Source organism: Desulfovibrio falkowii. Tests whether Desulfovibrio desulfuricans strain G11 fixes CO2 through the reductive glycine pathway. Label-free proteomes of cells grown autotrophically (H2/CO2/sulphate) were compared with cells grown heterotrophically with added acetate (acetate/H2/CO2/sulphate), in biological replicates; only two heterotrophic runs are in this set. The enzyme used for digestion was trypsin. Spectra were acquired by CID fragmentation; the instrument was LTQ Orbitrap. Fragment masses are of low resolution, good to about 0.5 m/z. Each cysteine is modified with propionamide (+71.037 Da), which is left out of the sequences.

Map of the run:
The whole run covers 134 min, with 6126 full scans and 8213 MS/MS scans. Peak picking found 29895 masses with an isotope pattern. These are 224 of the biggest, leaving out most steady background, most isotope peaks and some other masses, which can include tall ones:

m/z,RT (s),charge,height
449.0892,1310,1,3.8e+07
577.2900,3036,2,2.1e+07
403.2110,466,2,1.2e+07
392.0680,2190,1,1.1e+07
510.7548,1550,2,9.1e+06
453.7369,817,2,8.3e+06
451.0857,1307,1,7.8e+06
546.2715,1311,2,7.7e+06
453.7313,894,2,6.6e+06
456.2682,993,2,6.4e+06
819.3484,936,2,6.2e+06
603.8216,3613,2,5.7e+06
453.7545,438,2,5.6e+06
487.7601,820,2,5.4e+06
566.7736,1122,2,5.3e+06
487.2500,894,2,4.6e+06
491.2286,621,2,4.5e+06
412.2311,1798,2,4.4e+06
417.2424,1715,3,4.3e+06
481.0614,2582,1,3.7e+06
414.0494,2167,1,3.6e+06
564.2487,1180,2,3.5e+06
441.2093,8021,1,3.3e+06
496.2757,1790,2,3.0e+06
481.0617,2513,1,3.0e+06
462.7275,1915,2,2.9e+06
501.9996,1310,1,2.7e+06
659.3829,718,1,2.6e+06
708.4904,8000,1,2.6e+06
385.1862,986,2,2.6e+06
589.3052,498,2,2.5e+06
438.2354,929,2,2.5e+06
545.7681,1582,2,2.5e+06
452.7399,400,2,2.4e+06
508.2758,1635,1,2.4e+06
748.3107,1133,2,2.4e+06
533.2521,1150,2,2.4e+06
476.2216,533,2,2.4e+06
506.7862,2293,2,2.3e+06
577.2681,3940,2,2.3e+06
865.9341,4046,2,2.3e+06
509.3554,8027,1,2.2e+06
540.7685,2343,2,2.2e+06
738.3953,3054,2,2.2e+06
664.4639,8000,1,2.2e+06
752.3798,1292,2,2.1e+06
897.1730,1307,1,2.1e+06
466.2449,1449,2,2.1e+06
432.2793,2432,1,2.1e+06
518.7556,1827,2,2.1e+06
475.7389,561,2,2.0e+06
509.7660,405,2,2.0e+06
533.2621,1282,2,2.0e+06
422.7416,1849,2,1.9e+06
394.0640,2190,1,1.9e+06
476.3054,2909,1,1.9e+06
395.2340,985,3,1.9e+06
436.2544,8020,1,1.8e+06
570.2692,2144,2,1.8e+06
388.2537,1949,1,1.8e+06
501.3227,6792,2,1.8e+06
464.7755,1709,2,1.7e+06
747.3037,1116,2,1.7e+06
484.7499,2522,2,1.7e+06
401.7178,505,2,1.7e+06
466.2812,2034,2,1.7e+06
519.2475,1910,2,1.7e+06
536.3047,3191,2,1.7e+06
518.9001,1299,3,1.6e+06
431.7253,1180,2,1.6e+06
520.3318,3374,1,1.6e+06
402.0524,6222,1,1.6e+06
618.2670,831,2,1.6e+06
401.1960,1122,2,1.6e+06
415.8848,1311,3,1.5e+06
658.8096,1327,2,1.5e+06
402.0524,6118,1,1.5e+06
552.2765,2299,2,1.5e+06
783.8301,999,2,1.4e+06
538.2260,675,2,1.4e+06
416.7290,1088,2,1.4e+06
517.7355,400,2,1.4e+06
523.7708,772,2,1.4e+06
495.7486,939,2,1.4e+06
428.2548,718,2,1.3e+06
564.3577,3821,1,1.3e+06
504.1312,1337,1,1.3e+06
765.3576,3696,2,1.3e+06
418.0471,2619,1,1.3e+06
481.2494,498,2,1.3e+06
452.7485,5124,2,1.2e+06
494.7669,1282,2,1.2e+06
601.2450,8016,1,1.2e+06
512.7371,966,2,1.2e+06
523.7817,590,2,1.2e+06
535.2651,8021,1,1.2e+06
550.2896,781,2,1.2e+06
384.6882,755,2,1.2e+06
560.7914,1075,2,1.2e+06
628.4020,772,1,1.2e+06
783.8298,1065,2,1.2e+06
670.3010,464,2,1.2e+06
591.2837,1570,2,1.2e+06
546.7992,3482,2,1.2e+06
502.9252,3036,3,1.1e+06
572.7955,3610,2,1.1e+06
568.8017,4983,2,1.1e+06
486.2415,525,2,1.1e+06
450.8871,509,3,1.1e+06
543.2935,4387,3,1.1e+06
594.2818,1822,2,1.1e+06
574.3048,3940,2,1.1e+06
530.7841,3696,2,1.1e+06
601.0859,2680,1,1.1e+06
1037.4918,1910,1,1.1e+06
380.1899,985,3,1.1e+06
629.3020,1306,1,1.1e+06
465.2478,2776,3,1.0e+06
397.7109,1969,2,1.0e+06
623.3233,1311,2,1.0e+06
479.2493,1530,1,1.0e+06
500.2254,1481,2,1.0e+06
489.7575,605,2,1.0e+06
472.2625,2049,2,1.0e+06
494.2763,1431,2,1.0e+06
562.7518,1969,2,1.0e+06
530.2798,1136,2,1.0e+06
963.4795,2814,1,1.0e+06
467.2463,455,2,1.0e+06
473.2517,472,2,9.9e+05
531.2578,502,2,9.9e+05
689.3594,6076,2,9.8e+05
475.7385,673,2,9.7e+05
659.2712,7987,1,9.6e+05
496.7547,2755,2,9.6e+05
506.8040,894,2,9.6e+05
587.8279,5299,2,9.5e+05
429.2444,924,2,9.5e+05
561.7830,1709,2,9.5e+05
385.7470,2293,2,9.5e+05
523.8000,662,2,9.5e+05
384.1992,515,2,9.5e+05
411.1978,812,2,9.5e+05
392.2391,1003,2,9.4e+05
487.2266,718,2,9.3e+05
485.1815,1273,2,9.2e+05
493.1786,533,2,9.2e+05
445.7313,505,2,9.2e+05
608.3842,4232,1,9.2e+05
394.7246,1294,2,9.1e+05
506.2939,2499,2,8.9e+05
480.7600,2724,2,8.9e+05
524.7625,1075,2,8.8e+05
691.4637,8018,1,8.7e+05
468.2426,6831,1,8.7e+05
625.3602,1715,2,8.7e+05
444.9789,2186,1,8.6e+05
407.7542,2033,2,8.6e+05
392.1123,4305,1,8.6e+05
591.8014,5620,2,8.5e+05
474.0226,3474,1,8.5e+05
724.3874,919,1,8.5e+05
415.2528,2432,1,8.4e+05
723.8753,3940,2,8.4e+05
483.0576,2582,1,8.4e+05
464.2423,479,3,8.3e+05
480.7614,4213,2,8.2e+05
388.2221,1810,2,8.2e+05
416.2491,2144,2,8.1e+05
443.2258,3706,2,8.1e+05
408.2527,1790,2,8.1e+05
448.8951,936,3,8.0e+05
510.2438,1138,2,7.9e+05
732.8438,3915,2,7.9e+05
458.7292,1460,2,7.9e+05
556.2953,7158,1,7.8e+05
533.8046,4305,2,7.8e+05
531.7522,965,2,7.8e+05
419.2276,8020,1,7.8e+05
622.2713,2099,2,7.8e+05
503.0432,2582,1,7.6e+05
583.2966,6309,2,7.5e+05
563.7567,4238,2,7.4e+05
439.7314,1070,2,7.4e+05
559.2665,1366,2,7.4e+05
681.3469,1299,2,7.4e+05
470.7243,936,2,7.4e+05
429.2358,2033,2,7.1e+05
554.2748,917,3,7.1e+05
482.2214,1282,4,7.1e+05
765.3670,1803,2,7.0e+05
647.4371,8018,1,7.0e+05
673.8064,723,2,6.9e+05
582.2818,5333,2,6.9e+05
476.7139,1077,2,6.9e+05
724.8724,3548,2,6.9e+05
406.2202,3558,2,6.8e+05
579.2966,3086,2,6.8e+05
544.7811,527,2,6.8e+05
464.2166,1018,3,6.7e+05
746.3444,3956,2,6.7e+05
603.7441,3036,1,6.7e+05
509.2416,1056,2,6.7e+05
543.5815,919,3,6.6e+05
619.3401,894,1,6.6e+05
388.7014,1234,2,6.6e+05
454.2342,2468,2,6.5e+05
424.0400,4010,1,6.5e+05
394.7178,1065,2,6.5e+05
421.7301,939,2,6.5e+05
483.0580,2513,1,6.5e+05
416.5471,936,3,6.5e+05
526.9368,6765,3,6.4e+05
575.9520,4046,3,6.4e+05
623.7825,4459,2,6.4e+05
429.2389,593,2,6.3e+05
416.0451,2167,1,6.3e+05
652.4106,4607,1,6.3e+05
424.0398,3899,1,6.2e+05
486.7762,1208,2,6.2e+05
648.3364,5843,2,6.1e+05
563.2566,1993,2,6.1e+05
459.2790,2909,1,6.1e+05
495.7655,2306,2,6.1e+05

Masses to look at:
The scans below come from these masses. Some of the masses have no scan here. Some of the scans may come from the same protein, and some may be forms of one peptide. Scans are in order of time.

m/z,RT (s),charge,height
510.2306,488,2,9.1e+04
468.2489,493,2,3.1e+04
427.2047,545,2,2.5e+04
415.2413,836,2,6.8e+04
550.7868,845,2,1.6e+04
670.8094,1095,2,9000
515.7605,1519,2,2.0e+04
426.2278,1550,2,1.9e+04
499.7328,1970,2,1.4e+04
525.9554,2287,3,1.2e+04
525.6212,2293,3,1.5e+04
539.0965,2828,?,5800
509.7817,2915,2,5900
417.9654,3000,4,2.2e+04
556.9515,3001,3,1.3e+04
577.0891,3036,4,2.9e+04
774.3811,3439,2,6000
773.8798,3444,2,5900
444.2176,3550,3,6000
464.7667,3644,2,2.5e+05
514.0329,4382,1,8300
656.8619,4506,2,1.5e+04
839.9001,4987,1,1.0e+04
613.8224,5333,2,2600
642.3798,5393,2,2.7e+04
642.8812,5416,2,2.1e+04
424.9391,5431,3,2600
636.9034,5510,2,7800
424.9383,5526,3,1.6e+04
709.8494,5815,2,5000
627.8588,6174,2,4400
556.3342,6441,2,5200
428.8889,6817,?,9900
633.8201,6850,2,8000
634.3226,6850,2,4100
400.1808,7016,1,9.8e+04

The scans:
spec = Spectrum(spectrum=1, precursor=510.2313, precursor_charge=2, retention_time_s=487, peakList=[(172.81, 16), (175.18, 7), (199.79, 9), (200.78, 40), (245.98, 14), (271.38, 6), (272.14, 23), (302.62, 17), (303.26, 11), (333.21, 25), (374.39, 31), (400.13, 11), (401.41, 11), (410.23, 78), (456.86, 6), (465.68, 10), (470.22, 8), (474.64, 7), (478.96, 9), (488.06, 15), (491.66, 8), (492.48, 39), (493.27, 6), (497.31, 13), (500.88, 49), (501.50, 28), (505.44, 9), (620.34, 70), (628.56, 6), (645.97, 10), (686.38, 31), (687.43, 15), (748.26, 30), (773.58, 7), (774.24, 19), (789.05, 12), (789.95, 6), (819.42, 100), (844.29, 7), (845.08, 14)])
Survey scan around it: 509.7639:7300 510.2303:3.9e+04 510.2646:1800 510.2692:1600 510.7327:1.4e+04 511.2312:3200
Fragment assignments: 175.18 (y1 +R), 245.98 (y2 +A), 505.44 (y4 +MQ), 620.34 (y5 +D), 748.26 (y6 +Q), 819.42 (y7 +A), 410.23 (y7^2+), 474.64 (y8^2+ +E), 200.78 (b2 +AE), 272.14 (b3 +A), 400.13 (b4 +Q), 645.97 (b6 +DM), 774.24 (b7 +Q), 845.08 (b8 +A), 374.39 (y3 or y6^2+), 500.88 (prec-H2O^2+)
Peptide call: AEAQDMQAR, firm
Protein: Large ribosomal subunit protein bL9 (rplI, A0ABQ0E4Q3)

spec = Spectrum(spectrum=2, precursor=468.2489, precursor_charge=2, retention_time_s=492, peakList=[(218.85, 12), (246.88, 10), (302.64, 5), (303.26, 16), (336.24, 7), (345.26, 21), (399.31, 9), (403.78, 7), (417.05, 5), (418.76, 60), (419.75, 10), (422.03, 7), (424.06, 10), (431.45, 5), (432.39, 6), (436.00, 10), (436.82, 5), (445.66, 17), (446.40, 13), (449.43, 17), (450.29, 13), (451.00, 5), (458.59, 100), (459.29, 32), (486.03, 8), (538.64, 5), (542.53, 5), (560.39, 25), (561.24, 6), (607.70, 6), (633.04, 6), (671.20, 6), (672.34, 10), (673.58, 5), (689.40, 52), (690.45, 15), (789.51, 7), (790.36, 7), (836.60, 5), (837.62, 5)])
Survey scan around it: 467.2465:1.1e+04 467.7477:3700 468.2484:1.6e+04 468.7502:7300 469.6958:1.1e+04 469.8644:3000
Fragment assignments: 303.26 (y2 +RK), 432.39 (y3 +E), 560.39 (y4 +Q), 689.40 (y5 +E), 345.26 (y5^2+), 836.60 (y6 +F), 418.76 (y6^2+), 789.51 (b6), 672.34 (y5-NH3), 459.29 (prec-H2O^2+), 561.24 (y4 M+1), 690.45 (y5 M+1)
Peptide call: VFEQERK, firm
Protein: Large ribosomal subunit protein bL9 (rplI, A0ABQ0E4Q3)

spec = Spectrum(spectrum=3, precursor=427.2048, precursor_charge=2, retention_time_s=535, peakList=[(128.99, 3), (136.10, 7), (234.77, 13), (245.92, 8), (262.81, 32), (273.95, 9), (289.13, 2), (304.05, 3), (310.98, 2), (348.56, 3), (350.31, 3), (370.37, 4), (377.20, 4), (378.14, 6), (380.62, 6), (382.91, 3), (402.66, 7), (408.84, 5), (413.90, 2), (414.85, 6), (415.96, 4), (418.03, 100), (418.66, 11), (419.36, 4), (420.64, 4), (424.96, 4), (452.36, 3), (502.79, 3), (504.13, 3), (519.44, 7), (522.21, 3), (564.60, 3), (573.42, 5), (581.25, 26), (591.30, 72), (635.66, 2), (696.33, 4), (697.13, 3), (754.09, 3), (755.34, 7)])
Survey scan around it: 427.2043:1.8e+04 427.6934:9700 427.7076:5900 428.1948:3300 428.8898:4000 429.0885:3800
Fragment assignments: 304.05 (y2 +ER), 504.13 (y4 +AE), 591.30 (y5 +S), 262.81 (b2 +VY), 350.31 (b3 +S), 418.03 (prec-H2O^2+), 136.10 (imm(Y))
Peptide call: VYSAEER, good
Protein: GAF domain-containing protein (Defa_25650, A0ABQ0EBF9)

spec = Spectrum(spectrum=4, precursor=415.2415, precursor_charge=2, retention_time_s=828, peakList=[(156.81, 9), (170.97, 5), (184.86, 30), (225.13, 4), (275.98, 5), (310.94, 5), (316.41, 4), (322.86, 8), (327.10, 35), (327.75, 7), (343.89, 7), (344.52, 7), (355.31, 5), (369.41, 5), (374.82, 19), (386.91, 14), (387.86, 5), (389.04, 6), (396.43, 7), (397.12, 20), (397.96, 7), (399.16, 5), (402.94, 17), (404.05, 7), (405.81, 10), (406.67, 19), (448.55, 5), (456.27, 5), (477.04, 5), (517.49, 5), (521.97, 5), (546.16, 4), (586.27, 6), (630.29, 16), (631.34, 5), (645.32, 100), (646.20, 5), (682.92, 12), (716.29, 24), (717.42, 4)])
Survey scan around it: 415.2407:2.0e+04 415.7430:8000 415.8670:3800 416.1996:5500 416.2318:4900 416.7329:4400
Fragment assignments: 275.98 (y2 +EK), 389.04 (y3 +L), 645.32 (y6 +GQA), 716.29 (y7 +A), 184.86 (b2 +LA), 156.81 (a2), 646.20 (y6 M+1), 717.42 (y7 M+1)
Peptide call: LAGQALEK, tentative
Protein: Insulinase family protein (Defa_23840, A0ABQ0EBC3), if the peptide is right

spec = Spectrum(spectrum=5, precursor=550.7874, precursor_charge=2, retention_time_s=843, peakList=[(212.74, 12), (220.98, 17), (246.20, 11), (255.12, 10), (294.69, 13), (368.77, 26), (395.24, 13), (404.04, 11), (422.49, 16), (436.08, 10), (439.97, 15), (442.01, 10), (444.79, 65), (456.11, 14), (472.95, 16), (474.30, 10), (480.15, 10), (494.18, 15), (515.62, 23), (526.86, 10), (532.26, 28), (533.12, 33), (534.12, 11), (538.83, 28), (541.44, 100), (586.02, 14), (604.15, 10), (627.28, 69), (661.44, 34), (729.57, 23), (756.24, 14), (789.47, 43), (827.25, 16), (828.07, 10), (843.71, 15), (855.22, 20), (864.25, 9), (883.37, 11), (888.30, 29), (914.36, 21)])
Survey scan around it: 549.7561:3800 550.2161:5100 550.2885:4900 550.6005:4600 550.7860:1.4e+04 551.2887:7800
Fragment assignments: 246.20 (y2 +AR), 604.15 (y6), 661.44 (y7 +G), 789.47 (y8 +Q), 395.24 (y8^2+), 888.30 (y9 +V), 444.79 (y9^2+), 494.18 (y10^2+ +V), 439.97 (b4), 855.22 (b9), 480.15 (b5-NH3), 541.44 (prec-H2O^2+)
Peptide call: IVVQGGEGDAR, firm
Protein: Uncharacterized protein (Defa_11740, A0ABQ0E7C7)

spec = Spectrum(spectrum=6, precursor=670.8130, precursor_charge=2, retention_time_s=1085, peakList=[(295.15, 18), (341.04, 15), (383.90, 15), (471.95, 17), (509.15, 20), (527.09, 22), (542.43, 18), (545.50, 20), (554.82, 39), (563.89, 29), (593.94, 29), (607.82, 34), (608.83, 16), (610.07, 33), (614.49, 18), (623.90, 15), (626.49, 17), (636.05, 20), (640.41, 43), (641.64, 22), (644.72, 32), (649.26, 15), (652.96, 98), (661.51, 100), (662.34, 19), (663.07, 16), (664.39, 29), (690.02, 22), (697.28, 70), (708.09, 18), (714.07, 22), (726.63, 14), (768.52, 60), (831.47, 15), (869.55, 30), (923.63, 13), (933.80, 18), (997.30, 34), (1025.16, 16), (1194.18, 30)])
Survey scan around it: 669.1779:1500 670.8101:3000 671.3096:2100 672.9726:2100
Fragment assignments: 509.15 (y4), 610.07 (y5 +T), 697.28 (y6 +S), 768.52 (y7 +A), 869.55 (y8 +T), 997.30 (y9 +Q), 563.89 (y10^2+ +E), 614.49 (y11^2+ +T), 471.95 (b4), 661.51 (prec-H2O^2+)
Peptide call: ITEQTASTMGCK, firm
Protein: GAF domain-containing protein (Defa_25650, A0ABQ0EBF9)

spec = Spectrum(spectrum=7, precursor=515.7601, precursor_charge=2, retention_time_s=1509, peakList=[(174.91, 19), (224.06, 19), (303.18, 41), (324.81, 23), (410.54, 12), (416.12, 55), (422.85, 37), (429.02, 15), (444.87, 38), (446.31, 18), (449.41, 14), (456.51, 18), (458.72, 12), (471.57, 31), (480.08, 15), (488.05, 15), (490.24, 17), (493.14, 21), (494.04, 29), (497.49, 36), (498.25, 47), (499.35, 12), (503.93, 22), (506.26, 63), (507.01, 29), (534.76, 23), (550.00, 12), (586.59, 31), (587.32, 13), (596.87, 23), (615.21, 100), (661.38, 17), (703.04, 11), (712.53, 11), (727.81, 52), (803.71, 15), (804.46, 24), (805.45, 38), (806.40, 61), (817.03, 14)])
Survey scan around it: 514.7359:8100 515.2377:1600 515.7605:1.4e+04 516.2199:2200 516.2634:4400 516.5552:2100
Fragment assignments: 174.91 (y1 +R), 303.18 (y2 +Q), 416.12 (y3 +L), 586.59 (y5 +AV), 422.85 (y7^2+ +EE), 480.08 (y8^2+ +D), 444.87 (b4), 615.21 (b6 +AV)
Peptide call: ADEEAVLQR, firm
Protein: 3-dehydroquinate synthase II family protein (Defa_23910, A0ABQ0EAR3)

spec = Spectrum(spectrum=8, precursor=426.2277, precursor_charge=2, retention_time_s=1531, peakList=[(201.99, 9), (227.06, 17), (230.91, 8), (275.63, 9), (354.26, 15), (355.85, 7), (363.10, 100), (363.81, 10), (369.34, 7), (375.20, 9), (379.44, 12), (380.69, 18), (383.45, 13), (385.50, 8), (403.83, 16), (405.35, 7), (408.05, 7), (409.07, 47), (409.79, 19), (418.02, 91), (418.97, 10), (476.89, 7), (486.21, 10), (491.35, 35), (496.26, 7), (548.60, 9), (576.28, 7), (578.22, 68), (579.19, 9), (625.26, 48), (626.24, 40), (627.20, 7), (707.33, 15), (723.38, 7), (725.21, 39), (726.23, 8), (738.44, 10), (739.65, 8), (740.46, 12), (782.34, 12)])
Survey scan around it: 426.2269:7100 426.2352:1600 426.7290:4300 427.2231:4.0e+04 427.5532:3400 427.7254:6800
Fragment assignments: 496.26 (y4), 625.26 (y5 +E), 738.44 (y6 +L), 227.06 (b2 +IL), 576.28 (b5 +EYG), 418.02 (prec-NH3^2+)
Peptide call: ILEYGEK, good
Protein: 3-deoxy-manno-octulosonate cytidylyltransferase (Defa_01420, A0ABQ0E4J3)

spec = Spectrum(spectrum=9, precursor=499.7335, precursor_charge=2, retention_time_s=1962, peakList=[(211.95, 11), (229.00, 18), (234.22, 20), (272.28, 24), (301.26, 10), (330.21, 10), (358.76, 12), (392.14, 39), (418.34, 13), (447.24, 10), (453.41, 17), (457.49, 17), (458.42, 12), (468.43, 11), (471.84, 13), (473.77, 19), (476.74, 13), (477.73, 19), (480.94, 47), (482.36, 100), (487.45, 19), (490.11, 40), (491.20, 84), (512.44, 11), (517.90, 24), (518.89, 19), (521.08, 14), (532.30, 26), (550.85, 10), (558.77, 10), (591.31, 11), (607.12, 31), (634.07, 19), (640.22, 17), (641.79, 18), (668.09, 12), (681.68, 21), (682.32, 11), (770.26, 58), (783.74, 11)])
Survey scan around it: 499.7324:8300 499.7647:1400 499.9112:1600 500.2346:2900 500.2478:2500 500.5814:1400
Fragment assignments: 234.22 (y2 +SK), 607.12 (y5 +ELM), 770.26 (y6 +Y), 229.00 (b2 +NN), 392.14 (b3 +Y), 521.08 (b4 +E), 634.07 (b5 +L), 211.95 (b2-NH3)
Peptide call: NNYELMSK, firm
Protein: GAF domain-containing protein (Defa_25650, A0ABQ0EBF9)

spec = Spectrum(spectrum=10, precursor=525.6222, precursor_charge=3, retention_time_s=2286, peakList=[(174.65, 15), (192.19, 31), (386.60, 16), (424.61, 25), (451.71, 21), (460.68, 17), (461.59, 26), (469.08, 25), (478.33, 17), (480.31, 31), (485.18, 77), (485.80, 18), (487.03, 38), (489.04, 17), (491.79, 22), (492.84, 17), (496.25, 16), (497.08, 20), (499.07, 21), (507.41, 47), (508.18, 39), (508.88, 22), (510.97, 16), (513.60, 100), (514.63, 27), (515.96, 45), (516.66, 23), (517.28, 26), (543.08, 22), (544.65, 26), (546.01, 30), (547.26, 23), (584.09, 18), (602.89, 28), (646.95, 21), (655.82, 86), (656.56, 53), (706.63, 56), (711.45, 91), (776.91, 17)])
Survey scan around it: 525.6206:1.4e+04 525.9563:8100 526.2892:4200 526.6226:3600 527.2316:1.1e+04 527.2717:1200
Fragment assignments: 485.18 (y4), 386.60 (y7^2+ +STV), 655.82 (y12^2+), 706.63 (y13^2+ +T), 496.25 (b9^2+), 546.01 (b10^2+ +V)
Peptide call: YTARPVDSTVPLQK, good
Protein: Insulinase family protein (Defa_23840, A0ABQ0EBC3)

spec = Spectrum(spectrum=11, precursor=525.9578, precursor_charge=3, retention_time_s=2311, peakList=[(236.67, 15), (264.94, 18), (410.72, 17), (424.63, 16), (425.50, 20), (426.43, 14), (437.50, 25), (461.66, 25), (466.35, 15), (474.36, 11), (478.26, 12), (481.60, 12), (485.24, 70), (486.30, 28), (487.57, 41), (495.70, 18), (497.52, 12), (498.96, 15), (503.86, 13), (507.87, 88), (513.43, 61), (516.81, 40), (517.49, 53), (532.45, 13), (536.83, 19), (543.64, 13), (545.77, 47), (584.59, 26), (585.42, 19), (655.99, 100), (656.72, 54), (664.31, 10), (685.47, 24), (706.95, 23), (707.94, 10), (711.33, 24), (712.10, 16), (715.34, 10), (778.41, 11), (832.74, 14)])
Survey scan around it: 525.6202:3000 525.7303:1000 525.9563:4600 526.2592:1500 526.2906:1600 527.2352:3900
Fragment assignments: 485.24 (y4), 685.47 (y6 +TV), 655.99 (y12^2+), 264.94 (b2 +YT), 545.77 (b10^2+), 715.34 (b13^2+ +PLQ), 536.83 (b10-H2O^2+), 486.30 (y4 M+1)
Peptide call: YTARPVDSTVPLQK selected as M+1, fair
Protein: Insulinase family protein (Defa_23840, A0ABQ0EBC3), if the peptide is right

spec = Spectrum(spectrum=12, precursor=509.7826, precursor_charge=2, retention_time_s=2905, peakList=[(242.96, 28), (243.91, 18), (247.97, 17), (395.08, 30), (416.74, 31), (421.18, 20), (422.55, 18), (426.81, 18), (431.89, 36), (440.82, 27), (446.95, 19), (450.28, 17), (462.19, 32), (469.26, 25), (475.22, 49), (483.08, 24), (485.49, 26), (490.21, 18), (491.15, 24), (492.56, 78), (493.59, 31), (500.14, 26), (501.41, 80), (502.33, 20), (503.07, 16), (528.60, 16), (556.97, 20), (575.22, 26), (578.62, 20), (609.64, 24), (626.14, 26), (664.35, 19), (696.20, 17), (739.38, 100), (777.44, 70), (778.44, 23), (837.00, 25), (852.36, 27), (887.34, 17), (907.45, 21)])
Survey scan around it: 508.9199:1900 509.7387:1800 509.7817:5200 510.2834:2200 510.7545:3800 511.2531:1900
Fragment assignments: 247.97 (y2 +TK), 490.21 (y4 +LE), 431.89 (y7^2+ +QML)
Peptide call: VGQMLLETK, good
Protein: Insulinase family protein (Defa_23840, A0ABQ0EBC3)

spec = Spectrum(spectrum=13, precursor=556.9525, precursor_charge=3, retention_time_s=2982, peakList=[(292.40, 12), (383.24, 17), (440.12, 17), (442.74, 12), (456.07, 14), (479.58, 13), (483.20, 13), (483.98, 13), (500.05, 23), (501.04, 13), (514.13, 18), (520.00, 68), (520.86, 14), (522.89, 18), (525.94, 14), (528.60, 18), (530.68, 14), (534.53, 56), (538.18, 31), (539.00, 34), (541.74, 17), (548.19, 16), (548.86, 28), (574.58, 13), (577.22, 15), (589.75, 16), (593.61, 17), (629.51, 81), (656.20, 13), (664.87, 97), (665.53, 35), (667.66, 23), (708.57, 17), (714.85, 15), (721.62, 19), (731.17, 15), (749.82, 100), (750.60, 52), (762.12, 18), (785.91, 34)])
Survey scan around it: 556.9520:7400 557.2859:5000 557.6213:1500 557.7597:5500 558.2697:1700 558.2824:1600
Fragment assignments: 629.51 (y12^2+), 664.87 (y13^2+ +A), 721.62 (y14^2+ +L), 749.82 (y15^2+ +G), 483.20 (b6)
Peptide call: VAGLAAGGHFDPDKTGR, good
Protein: Superoxide dismutase [Cu-Zn] (Defa_21440, A0ABQ0EAN0)

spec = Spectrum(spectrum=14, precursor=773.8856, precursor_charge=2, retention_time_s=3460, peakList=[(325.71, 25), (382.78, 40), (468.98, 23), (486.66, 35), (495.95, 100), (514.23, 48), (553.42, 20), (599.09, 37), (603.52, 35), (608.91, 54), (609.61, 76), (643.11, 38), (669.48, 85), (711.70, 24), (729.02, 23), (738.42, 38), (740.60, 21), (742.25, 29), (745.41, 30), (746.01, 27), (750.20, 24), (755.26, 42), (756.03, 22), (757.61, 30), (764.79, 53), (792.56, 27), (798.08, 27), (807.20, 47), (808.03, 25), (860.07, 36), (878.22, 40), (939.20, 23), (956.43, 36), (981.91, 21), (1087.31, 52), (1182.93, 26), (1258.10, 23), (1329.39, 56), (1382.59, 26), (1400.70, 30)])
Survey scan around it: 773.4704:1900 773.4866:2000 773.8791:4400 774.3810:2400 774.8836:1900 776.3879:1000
Fragment assignments: 669.48 (y7), 740.60 (y8 +A), 956.43 (y10 +TD), 1087.31 (y11 +M), 738.42 (y14^2+ +TCL), 807.20 (b7), 878.22 (b8 +A), 1329.39 (b13), 1400.70 (b14 +A), 1382.59 (b14-H2O), 764.79 (prec-H2O^2+), 808.03 (b7 M+1)
Peptide call: ATCLMTDAPSPVAAK, firm
Protein: Aspartate--tRNA(Asp/Asn) ligase (aspS, A0ABQ0EBP7)

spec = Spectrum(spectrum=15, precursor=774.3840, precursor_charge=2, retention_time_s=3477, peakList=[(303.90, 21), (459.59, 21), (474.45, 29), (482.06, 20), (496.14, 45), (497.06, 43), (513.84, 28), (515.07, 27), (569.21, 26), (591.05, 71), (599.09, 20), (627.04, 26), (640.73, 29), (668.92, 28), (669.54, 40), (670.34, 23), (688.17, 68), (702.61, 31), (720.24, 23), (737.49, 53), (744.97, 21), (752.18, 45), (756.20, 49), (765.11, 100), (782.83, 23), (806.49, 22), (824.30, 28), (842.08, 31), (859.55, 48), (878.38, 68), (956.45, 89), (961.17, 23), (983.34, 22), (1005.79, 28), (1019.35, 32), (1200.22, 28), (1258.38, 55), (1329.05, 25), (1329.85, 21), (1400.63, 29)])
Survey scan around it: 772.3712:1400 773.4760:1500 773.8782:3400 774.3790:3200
Fragment assignments: 669.54 (y7), 956.45 (y10 +TDA), 1200.22 (y12 +LM), 688.17 (y13^2+ +C), 591.05 (b5), 878.38 (b8 +TDA), 1258.38 (b12), 1400.63 (b14 +AA), 765.11 (prec-H2O^2+)
Peptide call: ATCLMTDAPSPVAAK selected as M+1, firm
Protein: Aspartate--tRNA(Asp/Asn) ligase (aspS, A0ABQ0EBP7)

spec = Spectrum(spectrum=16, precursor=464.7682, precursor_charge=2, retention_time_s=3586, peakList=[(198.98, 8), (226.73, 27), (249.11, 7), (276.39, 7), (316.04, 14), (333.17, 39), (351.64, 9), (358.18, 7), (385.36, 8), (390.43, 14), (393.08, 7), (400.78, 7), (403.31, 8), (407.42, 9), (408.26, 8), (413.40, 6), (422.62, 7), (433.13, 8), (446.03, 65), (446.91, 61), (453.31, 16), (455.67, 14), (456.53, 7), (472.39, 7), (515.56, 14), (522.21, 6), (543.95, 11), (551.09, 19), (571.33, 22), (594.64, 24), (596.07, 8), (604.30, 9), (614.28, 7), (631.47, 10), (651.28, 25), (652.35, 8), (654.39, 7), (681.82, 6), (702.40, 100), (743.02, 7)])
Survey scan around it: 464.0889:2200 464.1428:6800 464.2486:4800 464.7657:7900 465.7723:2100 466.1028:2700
Fragment assignments: 385.36 (y3 +PIR), 571.33 (y5 +DA), 702.40 (y6 +M), 351.64 (y6^2+), 358.18 (b3 +ILM), 455.67 (prec-H2O^2+)
Peptide call: ILMDAPIR, firm
Protein: Large ribosomal subunit protein bL9 (rplI, A0ABQ0E4Q3)

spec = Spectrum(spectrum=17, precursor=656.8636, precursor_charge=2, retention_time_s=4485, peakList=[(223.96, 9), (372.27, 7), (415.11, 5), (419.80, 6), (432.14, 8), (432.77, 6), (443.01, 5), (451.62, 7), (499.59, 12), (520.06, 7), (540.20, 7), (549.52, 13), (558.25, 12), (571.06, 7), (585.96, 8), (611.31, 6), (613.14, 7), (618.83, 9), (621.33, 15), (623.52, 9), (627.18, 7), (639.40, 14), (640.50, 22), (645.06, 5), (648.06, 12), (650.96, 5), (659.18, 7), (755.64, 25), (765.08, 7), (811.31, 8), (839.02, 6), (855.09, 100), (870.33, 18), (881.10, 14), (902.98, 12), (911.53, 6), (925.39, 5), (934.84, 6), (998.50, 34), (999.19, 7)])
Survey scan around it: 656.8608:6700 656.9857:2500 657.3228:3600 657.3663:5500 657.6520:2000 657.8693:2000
Fragment assignments: 432.14 (y4), 755.64 (y7 +PLL), 870.33 (y8 +D), 998.50 (y10 +GA), 499.59 (y10^2+), 549.52 (y11^2+ +V), 372.27 (b5), 443.01 (b6 +A), 558.25 (b7 +D), 640.50 (y6-H2O), 540.20 (b7-H2O), 627.18 (a8), 648.06 (prec-H2O^2+)
Peptide call: TGGVGADPLLGTVR, good
Protein: Insulinase family protein (Defa_23840, A0ABQ0EBC3)

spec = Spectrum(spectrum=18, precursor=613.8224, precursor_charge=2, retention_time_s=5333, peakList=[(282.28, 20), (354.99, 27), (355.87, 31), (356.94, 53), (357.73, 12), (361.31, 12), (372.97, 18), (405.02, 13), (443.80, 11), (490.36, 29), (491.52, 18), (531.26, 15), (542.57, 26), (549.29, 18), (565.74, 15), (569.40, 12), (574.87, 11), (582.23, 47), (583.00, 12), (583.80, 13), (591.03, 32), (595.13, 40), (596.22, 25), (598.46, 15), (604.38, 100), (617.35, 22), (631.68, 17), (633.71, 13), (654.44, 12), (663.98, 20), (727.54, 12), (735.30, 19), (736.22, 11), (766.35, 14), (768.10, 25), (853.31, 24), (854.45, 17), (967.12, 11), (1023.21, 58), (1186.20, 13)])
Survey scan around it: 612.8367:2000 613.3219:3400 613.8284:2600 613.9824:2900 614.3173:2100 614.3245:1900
Fragment assignments: 361.31 (y3 +SVR), 490.36 (y4 +E), 766.35 (y6 +YL), 853.31 (y7 +S), 1023.21 (y9 +GL), 372.97 (b4), 354.99 (b4-H2O), 604.38 (prec-H2O^2+)
Peptide call: TTGLSYLESVR selected as M+1, firm
Protein: Insulinase family protein (Defa_23840, A0ABQ0EBC3)

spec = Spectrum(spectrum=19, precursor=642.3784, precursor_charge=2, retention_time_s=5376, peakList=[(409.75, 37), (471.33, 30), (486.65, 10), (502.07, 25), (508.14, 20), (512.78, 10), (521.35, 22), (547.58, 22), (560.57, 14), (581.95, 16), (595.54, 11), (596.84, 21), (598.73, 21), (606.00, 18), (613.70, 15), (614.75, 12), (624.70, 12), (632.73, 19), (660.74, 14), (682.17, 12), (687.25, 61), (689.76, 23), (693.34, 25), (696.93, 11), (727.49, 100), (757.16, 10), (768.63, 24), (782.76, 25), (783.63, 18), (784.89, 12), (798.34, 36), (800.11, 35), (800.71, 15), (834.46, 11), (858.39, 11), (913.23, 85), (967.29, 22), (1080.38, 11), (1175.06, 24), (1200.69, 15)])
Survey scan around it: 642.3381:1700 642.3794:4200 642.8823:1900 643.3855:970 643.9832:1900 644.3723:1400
Fragment assignments: 687.25 (y7), 800.11 (y8 +L), 913.23 (y9 +L), 967.29 (b10), 1080.38 (b11 +L)
Peptide call: ATVVLLPDTGLGK, tentative
Protein: Insulinase family protein (Defa_23840, A0ABQ0EBC3), if the peptide is right

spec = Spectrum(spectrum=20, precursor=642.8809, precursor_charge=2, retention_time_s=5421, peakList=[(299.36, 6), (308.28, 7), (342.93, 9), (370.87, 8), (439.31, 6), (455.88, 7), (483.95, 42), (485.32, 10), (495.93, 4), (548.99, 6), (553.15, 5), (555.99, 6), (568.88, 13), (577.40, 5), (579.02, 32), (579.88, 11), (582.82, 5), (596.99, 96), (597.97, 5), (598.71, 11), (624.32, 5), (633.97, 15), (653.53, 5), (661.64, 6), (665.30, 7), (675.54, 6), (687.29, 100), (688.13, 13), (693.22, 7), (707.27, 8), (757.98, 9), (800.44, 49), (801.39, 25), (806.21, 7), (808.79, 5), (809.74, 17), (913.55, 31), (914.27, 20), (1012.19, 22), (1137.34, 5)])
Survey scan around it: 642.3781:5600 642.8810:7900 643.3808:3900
Fragment assignments: 687.29 (y7), 800.44 (y8 +L), 913.55 (y9 +L), 1012.19 (y10 +V), 370.87 (b4), 483.95 (b5 +L), 596.99 (b6 +L), 1137.34 (b12), 342.93 (a4), 597.97 (b6 M+1), 688.13 (y7 M+1), 801.39 (y8 M+1)
Peptide call: ATVVLLPDTGLGK selected as M+1, firm
Protein: Insulinase family protein (Defa_23840, A0ABQ0EBC3)

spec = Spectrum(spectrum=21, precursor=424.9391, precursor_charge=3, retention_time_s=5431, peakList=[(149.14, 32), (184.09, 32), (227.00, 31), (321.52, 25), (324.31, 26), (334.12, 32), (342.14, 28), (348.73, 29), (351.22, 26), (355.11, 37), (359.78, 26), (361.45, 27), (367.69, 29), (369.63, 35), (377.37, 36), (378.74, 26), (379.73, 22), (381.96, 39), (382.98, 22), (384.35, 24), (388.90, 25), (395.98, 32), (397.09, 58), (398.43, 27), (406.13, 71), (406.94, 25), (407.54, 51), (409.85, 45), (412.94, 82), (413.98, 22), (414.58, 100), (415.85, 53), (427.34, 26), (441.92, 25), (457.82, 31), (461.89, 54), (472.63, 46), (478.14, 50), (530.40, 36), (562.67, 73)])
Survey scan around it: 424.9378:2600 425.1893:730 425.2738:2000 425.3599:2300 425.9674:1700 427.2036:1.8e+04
Fragment assignments: 324.31 (b6^2+), 359.78 (b7^2+ +A)
Peptide call: LHPSVIALVPVK, good
Protein: Large ribosomal subunit protein bL9 (rplI, A0ABQ0E4Q3)

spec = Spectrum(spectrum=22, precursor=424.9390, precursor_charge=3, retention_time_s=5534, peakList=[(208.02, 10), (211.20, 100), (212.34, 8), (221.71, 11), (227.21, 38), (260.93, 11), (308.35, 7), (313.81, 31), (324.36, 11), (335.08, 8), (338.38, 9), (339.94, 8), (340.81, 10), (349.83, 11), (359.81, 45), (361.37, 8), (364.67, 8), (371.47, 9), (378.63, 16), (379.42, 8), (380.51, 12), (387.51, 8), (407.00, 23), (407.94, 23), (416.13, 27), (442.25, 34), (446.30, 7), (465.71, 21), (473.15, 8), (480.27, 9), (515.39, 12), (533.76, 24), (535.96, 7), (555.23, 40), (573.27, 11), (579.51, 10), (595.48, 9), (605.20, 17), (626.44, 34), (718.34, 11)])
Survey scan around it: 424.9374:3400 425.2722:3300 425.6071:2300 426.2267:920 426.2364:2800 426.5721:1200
Fragment assignments: 442.25 (y4), 221.71 (y4^2+), 555.23 (y5 +L), 626.44 (y6 +A), 313.81 (y6^2+), 387.51 (y11^3+), 324.36 (b6^2+), 718.34 (b7 +A), 359.81 (b7^2+), 416.13 (b8^2+ +L), 465.71 (b9^2+ +V), 361.37 (y7-H2O^2+)
Peptide call: LHPSVIALVPVK, good
Protein: Large ribosomal subunit protein bL9 (rplI, A0ABQ0E4Q3)

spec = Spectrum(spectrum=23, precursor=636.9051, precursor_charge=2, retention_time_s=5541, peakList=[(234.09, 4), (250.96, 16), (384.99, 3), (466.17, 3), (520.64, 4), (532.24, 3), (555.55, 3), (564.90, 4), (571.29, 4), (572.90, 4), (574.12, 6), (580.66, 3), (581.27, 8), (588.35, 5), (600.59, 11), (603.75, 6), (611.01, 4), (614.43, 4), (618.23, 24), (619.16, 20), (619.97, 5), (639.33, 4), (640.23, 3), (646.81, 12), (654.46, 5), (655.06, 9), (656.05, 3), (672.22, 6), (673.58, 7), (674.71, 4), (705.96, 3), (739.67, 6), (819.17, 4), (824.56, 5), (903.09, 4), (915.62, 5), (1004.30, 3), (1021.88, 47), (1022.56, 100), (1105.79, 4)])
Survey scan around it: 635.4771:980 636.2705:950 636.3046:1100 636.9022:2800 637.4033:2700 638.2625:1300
Fragment assignments: 1022.56 (y10), 250.96 (b2 +LH)
Peptide call: LHPSVIALVPVK, good
Protein: Large ribosomal subunit protein bL9 (rplI, A0ABQ0E4Q3)

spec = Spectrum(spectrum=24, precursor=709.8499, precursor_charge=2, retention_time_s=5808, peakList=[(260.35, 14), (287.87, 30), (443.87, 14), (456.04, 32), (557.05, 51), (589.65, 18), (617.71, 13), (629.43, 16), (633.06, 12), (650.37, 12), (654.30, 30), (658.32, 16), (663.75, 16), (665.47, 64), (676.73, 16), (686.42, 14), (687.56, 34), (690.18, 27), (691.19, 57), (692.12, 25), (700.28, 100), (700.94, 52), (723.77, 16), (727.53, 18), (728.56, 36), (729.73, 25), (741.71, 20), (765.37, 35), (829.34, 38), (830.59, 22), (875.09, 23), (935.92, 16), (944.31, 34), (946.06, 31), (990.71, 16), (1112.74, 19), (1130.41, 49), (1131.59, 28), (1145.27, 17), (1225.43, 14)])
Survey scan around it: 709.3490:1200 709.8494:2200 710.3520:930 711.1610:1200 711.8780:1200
Fragment assignments: 829.34 (y7), 944.31 (y8 +D), 1130.41 (y10 +SV), 690.18 (b6), 456.04 (b4-H2O), 1225.43 (b11-H2O), 700.28 (prec-H2O^2+), 1131.59 (y10 M+1)
Peptide call: TWSVDTPEDLVR selected as M+1, tentative
Protein: 3-deoxy-manno-octulosonate cytidylyltransferase (Defa_01420, A0ABQ0E4J3), if the peptide is right

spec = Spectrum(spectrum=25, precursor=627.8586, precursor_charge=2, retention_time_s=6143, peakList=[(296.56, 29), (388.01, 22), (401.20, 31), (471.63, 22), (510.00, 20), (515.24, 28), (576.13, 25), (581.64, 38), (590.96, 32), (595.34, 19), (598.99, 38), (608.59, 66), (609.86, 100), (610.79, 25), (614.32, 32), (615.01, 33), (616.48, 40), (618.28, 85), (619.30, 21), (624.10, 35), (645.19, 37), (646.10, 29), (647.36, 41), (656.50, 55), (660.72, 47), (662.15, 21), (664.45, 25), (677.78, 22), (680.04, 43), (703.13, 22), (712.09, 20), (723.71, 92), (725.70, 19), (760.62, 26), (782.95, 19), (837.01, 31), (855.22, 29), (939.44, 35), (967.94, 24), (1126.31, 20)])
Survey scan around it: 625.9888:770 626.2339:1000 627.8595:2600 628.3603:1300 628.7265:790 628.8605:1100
Fragment assignments: 401.20 (y3 +LLR), 656.50 (y6 +LAA), 712.09 (b6)
Peptide call: INNEQLAALLR, good
Protein: Uncharacterized protein (Defa_17710, A0ABQ0E931)

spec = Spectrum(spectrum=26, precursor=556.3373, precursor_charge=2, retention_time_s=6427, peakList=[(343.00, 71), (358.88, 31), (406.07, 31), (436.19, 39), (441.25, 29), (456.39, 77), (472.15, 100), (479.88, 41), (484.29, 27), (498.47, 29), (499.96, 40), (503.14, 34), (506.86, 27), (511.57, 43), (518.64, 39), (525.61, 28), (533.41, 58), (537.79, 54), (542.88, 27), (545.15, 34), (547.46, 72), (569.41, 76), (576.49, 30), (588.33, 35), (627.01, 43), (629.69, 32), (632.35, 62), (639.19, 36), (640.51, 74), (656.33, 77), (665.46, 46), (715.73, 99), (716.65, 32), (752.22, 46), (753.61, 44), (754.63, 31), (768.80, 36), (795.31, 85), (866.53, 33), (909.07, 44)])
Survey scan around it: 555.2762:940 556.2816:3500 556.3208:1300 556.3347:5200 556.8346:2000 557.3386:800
Fragment assignments: 456.39 (y4), 569.41 (y5 +I), 640.51 (y6 +A), 753.61 (y7 +I), 472.15 (b4), 656.33 (b6 +AI), 866.53 (y8 or b8), 547.46 (prec-H2O^2+)
Peptide call: MNIIAIIPAR, firm
Protein: 3-deoxy-manno-octulosonate cytidylyltransferase (Defa_01420, A0ABQ0E4J3)

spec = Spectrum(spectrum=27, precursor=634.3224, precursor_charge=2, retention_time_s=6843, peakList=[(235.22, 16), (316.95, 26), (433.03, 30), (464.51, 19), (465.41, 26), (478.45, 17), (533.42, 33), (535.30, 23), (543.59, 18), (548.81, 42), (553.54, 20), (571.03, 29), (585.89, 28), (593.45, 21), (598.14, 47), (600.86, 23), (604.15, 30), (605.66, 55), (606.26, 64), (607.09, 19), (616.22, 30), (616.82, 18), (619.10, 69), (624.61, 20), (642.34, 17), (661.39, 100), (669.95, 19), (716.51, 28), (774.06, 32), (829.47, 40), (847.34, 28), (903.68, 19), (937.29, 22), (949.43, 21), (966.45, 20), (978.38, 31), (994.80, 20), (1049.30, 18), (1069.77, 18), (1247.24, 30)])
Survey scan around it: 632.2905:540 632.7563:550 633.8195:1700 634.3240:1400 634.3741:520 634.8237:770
Fragment assignments: 533.42 (y5), 604.15 (y6 +A), 661.39 (y7 +G), 774.06 (y8 +L), 606.26 (b5), 847.34 (b8 +GAL), 978.38 (b9 +M), 1049.30 (b10 +A), 235.22 (a2), 624.61 (prec-H2O^2+), 607.09 (b5 M+1)
Peptide call: DFTELGALMAAK selected as M+1, firm
Protein: Insulinase family protein (Defa_23840, A0ABQ0EBC3)

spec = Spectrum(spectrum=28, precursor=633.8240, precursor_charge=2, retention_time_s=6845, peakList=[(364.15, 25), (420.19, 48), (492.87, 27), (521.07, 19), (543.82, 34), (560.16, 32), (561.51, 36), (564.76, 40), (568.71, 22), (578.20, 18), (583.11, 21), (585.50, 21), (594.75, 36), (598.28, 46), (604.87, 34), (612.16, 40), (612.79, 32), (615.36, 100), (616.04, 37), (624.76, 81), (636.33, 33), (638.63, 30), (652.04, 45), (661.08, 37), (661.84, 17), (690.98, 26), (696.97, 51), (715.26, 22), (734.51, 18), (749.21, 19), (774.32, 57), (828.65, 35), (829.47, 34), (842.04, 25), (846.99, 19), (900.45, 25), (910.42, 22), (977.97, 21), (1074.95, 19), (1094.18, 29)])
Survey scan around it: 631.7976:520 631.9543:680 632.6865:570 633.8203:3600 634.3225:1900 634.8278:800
Fragment assignments: 420.19 (y4), 661.08 (y7 +GAL), 774.32 (y8 +L), 364.15 (b3 +DFT), 492.87 (b4 +E), 578.20 (a5), 624.76 (prec-H2O^2+)
Peptide call: DFTELGALMAAK, firm
Protein: Insulinase family protein (Defa_23840, A0ABQ0EBC3)

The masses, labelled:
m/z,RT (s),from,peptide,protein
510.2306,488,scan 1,AEAQDMQAR,rplI
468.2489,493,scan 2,VFEQERK,rplI
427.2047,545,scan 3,VYSAEER,GAF domain-containing protein (A0ABQ0EBF9)
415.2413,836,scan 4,LAGQALEK (uncertain),"Insulinase family protein (A0ABQ0EBC3), if the peptide is right"
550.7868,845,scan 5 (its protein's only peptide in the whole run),IVVQGGEGDAR,Uncharacterized protein (A0ABQ0E7C7) (rests on one peptide)
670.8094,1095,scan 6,ITEQTASTMGCK,GAF domain-containing protein (A0ABQ0EBF9)
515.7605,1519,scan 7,ADEEAVLQR,3-dehydroquinate synthase II family protein (A0ABQ0EAR3)
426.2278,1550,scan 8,ILEYGEK,3-deoxy-manno-octulosonate cytidylyltransferase (A0ABQ0E4J3)
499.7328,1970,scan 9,NNYELMSK,GAF domain-containing protein (A0ABQ0EBF9)
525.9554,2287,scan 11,YTARPVDSTVPLQK selected as M+1 (uncertain),"Insulinase family protein (A0ABQ0EBC3), if the peptide is right"
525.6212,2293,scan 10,YTARPVDSTVPLQK,Insulinase family protein (A0ABQ0EBC3)
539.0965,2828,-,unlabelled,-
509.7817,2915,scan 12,VGQMLLETK,Insulinase family protein (A0ABQ0EBC3)
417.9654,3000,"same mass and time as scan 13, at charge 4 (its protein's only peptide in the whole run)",VAGLAAGGHFDPDKTGR,Superoxide dismutase [Cu-Zn] (A0ABQ0EAN0) (rests on one peptide)
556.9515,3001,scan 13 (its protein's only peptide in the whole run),VAGLAAGGHFDPDKTGR,Superoxide dismutase [Cu-Zn] (A0ABQ0EAN0) (rests on one peptide)
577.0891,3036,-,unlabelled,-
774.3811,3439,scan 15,ATCLMTDAPSPVAAK selected as M+1,aspS
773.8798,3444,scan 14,ATCLMTDAPSPVAAK,aspS
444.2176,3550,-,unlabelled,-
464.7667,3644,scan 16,ILMDAPIR,rplI
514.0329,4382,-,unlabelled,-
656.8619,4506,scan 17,TGGVGADPLLGTVR,Insulinase family protein (A0ABQ0EBC3)
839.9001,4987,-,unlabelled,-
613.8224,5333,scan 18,TTGLSYLESVR selected as M+1,Insulinase family protein (A0ABQ0EBC3)
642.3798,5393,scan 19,ATVVLLPDTGLGK (only a guess),"Insulinase family protein (A0ABQ0EBC3), if the peptide is right"
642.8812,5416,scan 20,ATVVLLPDTGLGK selected as M+1,Insulinase family protein (A0ABQ0EBC3)
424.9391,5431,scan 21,LHPSVIALVPVK,rplI
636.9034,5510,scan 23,LHPSVIALVPVK,rplI
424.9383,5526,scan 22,LHPSVIALVPVK,rplI
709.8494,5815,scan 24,TWSVDTPEDLVR selected as M+1 (uncertain),"3-deoxy-manno-octulosonate cytidylyltransferase (A0ABQ0E4J3), if the peptide is right"
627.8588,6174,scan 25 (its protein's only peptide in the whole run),INNEQLAALLR,Uncharacterized protein (A0ABQ0E931) (rests on one peptide)
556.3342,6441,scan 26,MNIIAIIPAR,3-deoxy-manno-octulosonate cytidylyltransferase (A0ABQ0E4J3)
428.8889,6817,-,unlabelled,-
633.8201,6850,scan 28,DFTELGALMAAK,Insulinase family protein (A0ABQ0EBC3)
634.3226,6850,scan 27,DFTELGALMAAK selected as M+1,Insulinase family protein (A0ABQ0EBC3)
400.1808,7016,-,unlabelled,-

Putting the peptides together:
- Scans 1, 2, 16, 21, 22 and 23: 4 peptides of Large ribosomal subunit protein bL9 (rplI, A0ABQ0E4Q3). These scans cover residues 46-52, 63-71, 114-121 and 132-143 of its 168 residues.
- Scans 3, 6 and 9: 3 peptides of GAF domain-containing protein (Defa_25650, A0ABQ0EBF9). These scans cover residues 29-40, 131-137 and 169-176 of its 184 residues.
- Scans 8 and 26: 2 peptides of 3-deoxy-manno-octulosonate cytidylyltransferase (Defa_01420, A0ABQ0E4J3). These scans cover residues 1-10 and 213-219 of its 256 residues. Scan 24 may belong here too.
- Scans 10, 12, 17, 18, 20, 27 and 28: 6 peptides of Insulinase family protein (Defa_23840, A0ABQ0EBC3). These scans cover residues 241-254, 451-463, 583-608, 653-661 and 694-704 of its 970 residues. Scans 4, 11 and 19 may belong here too.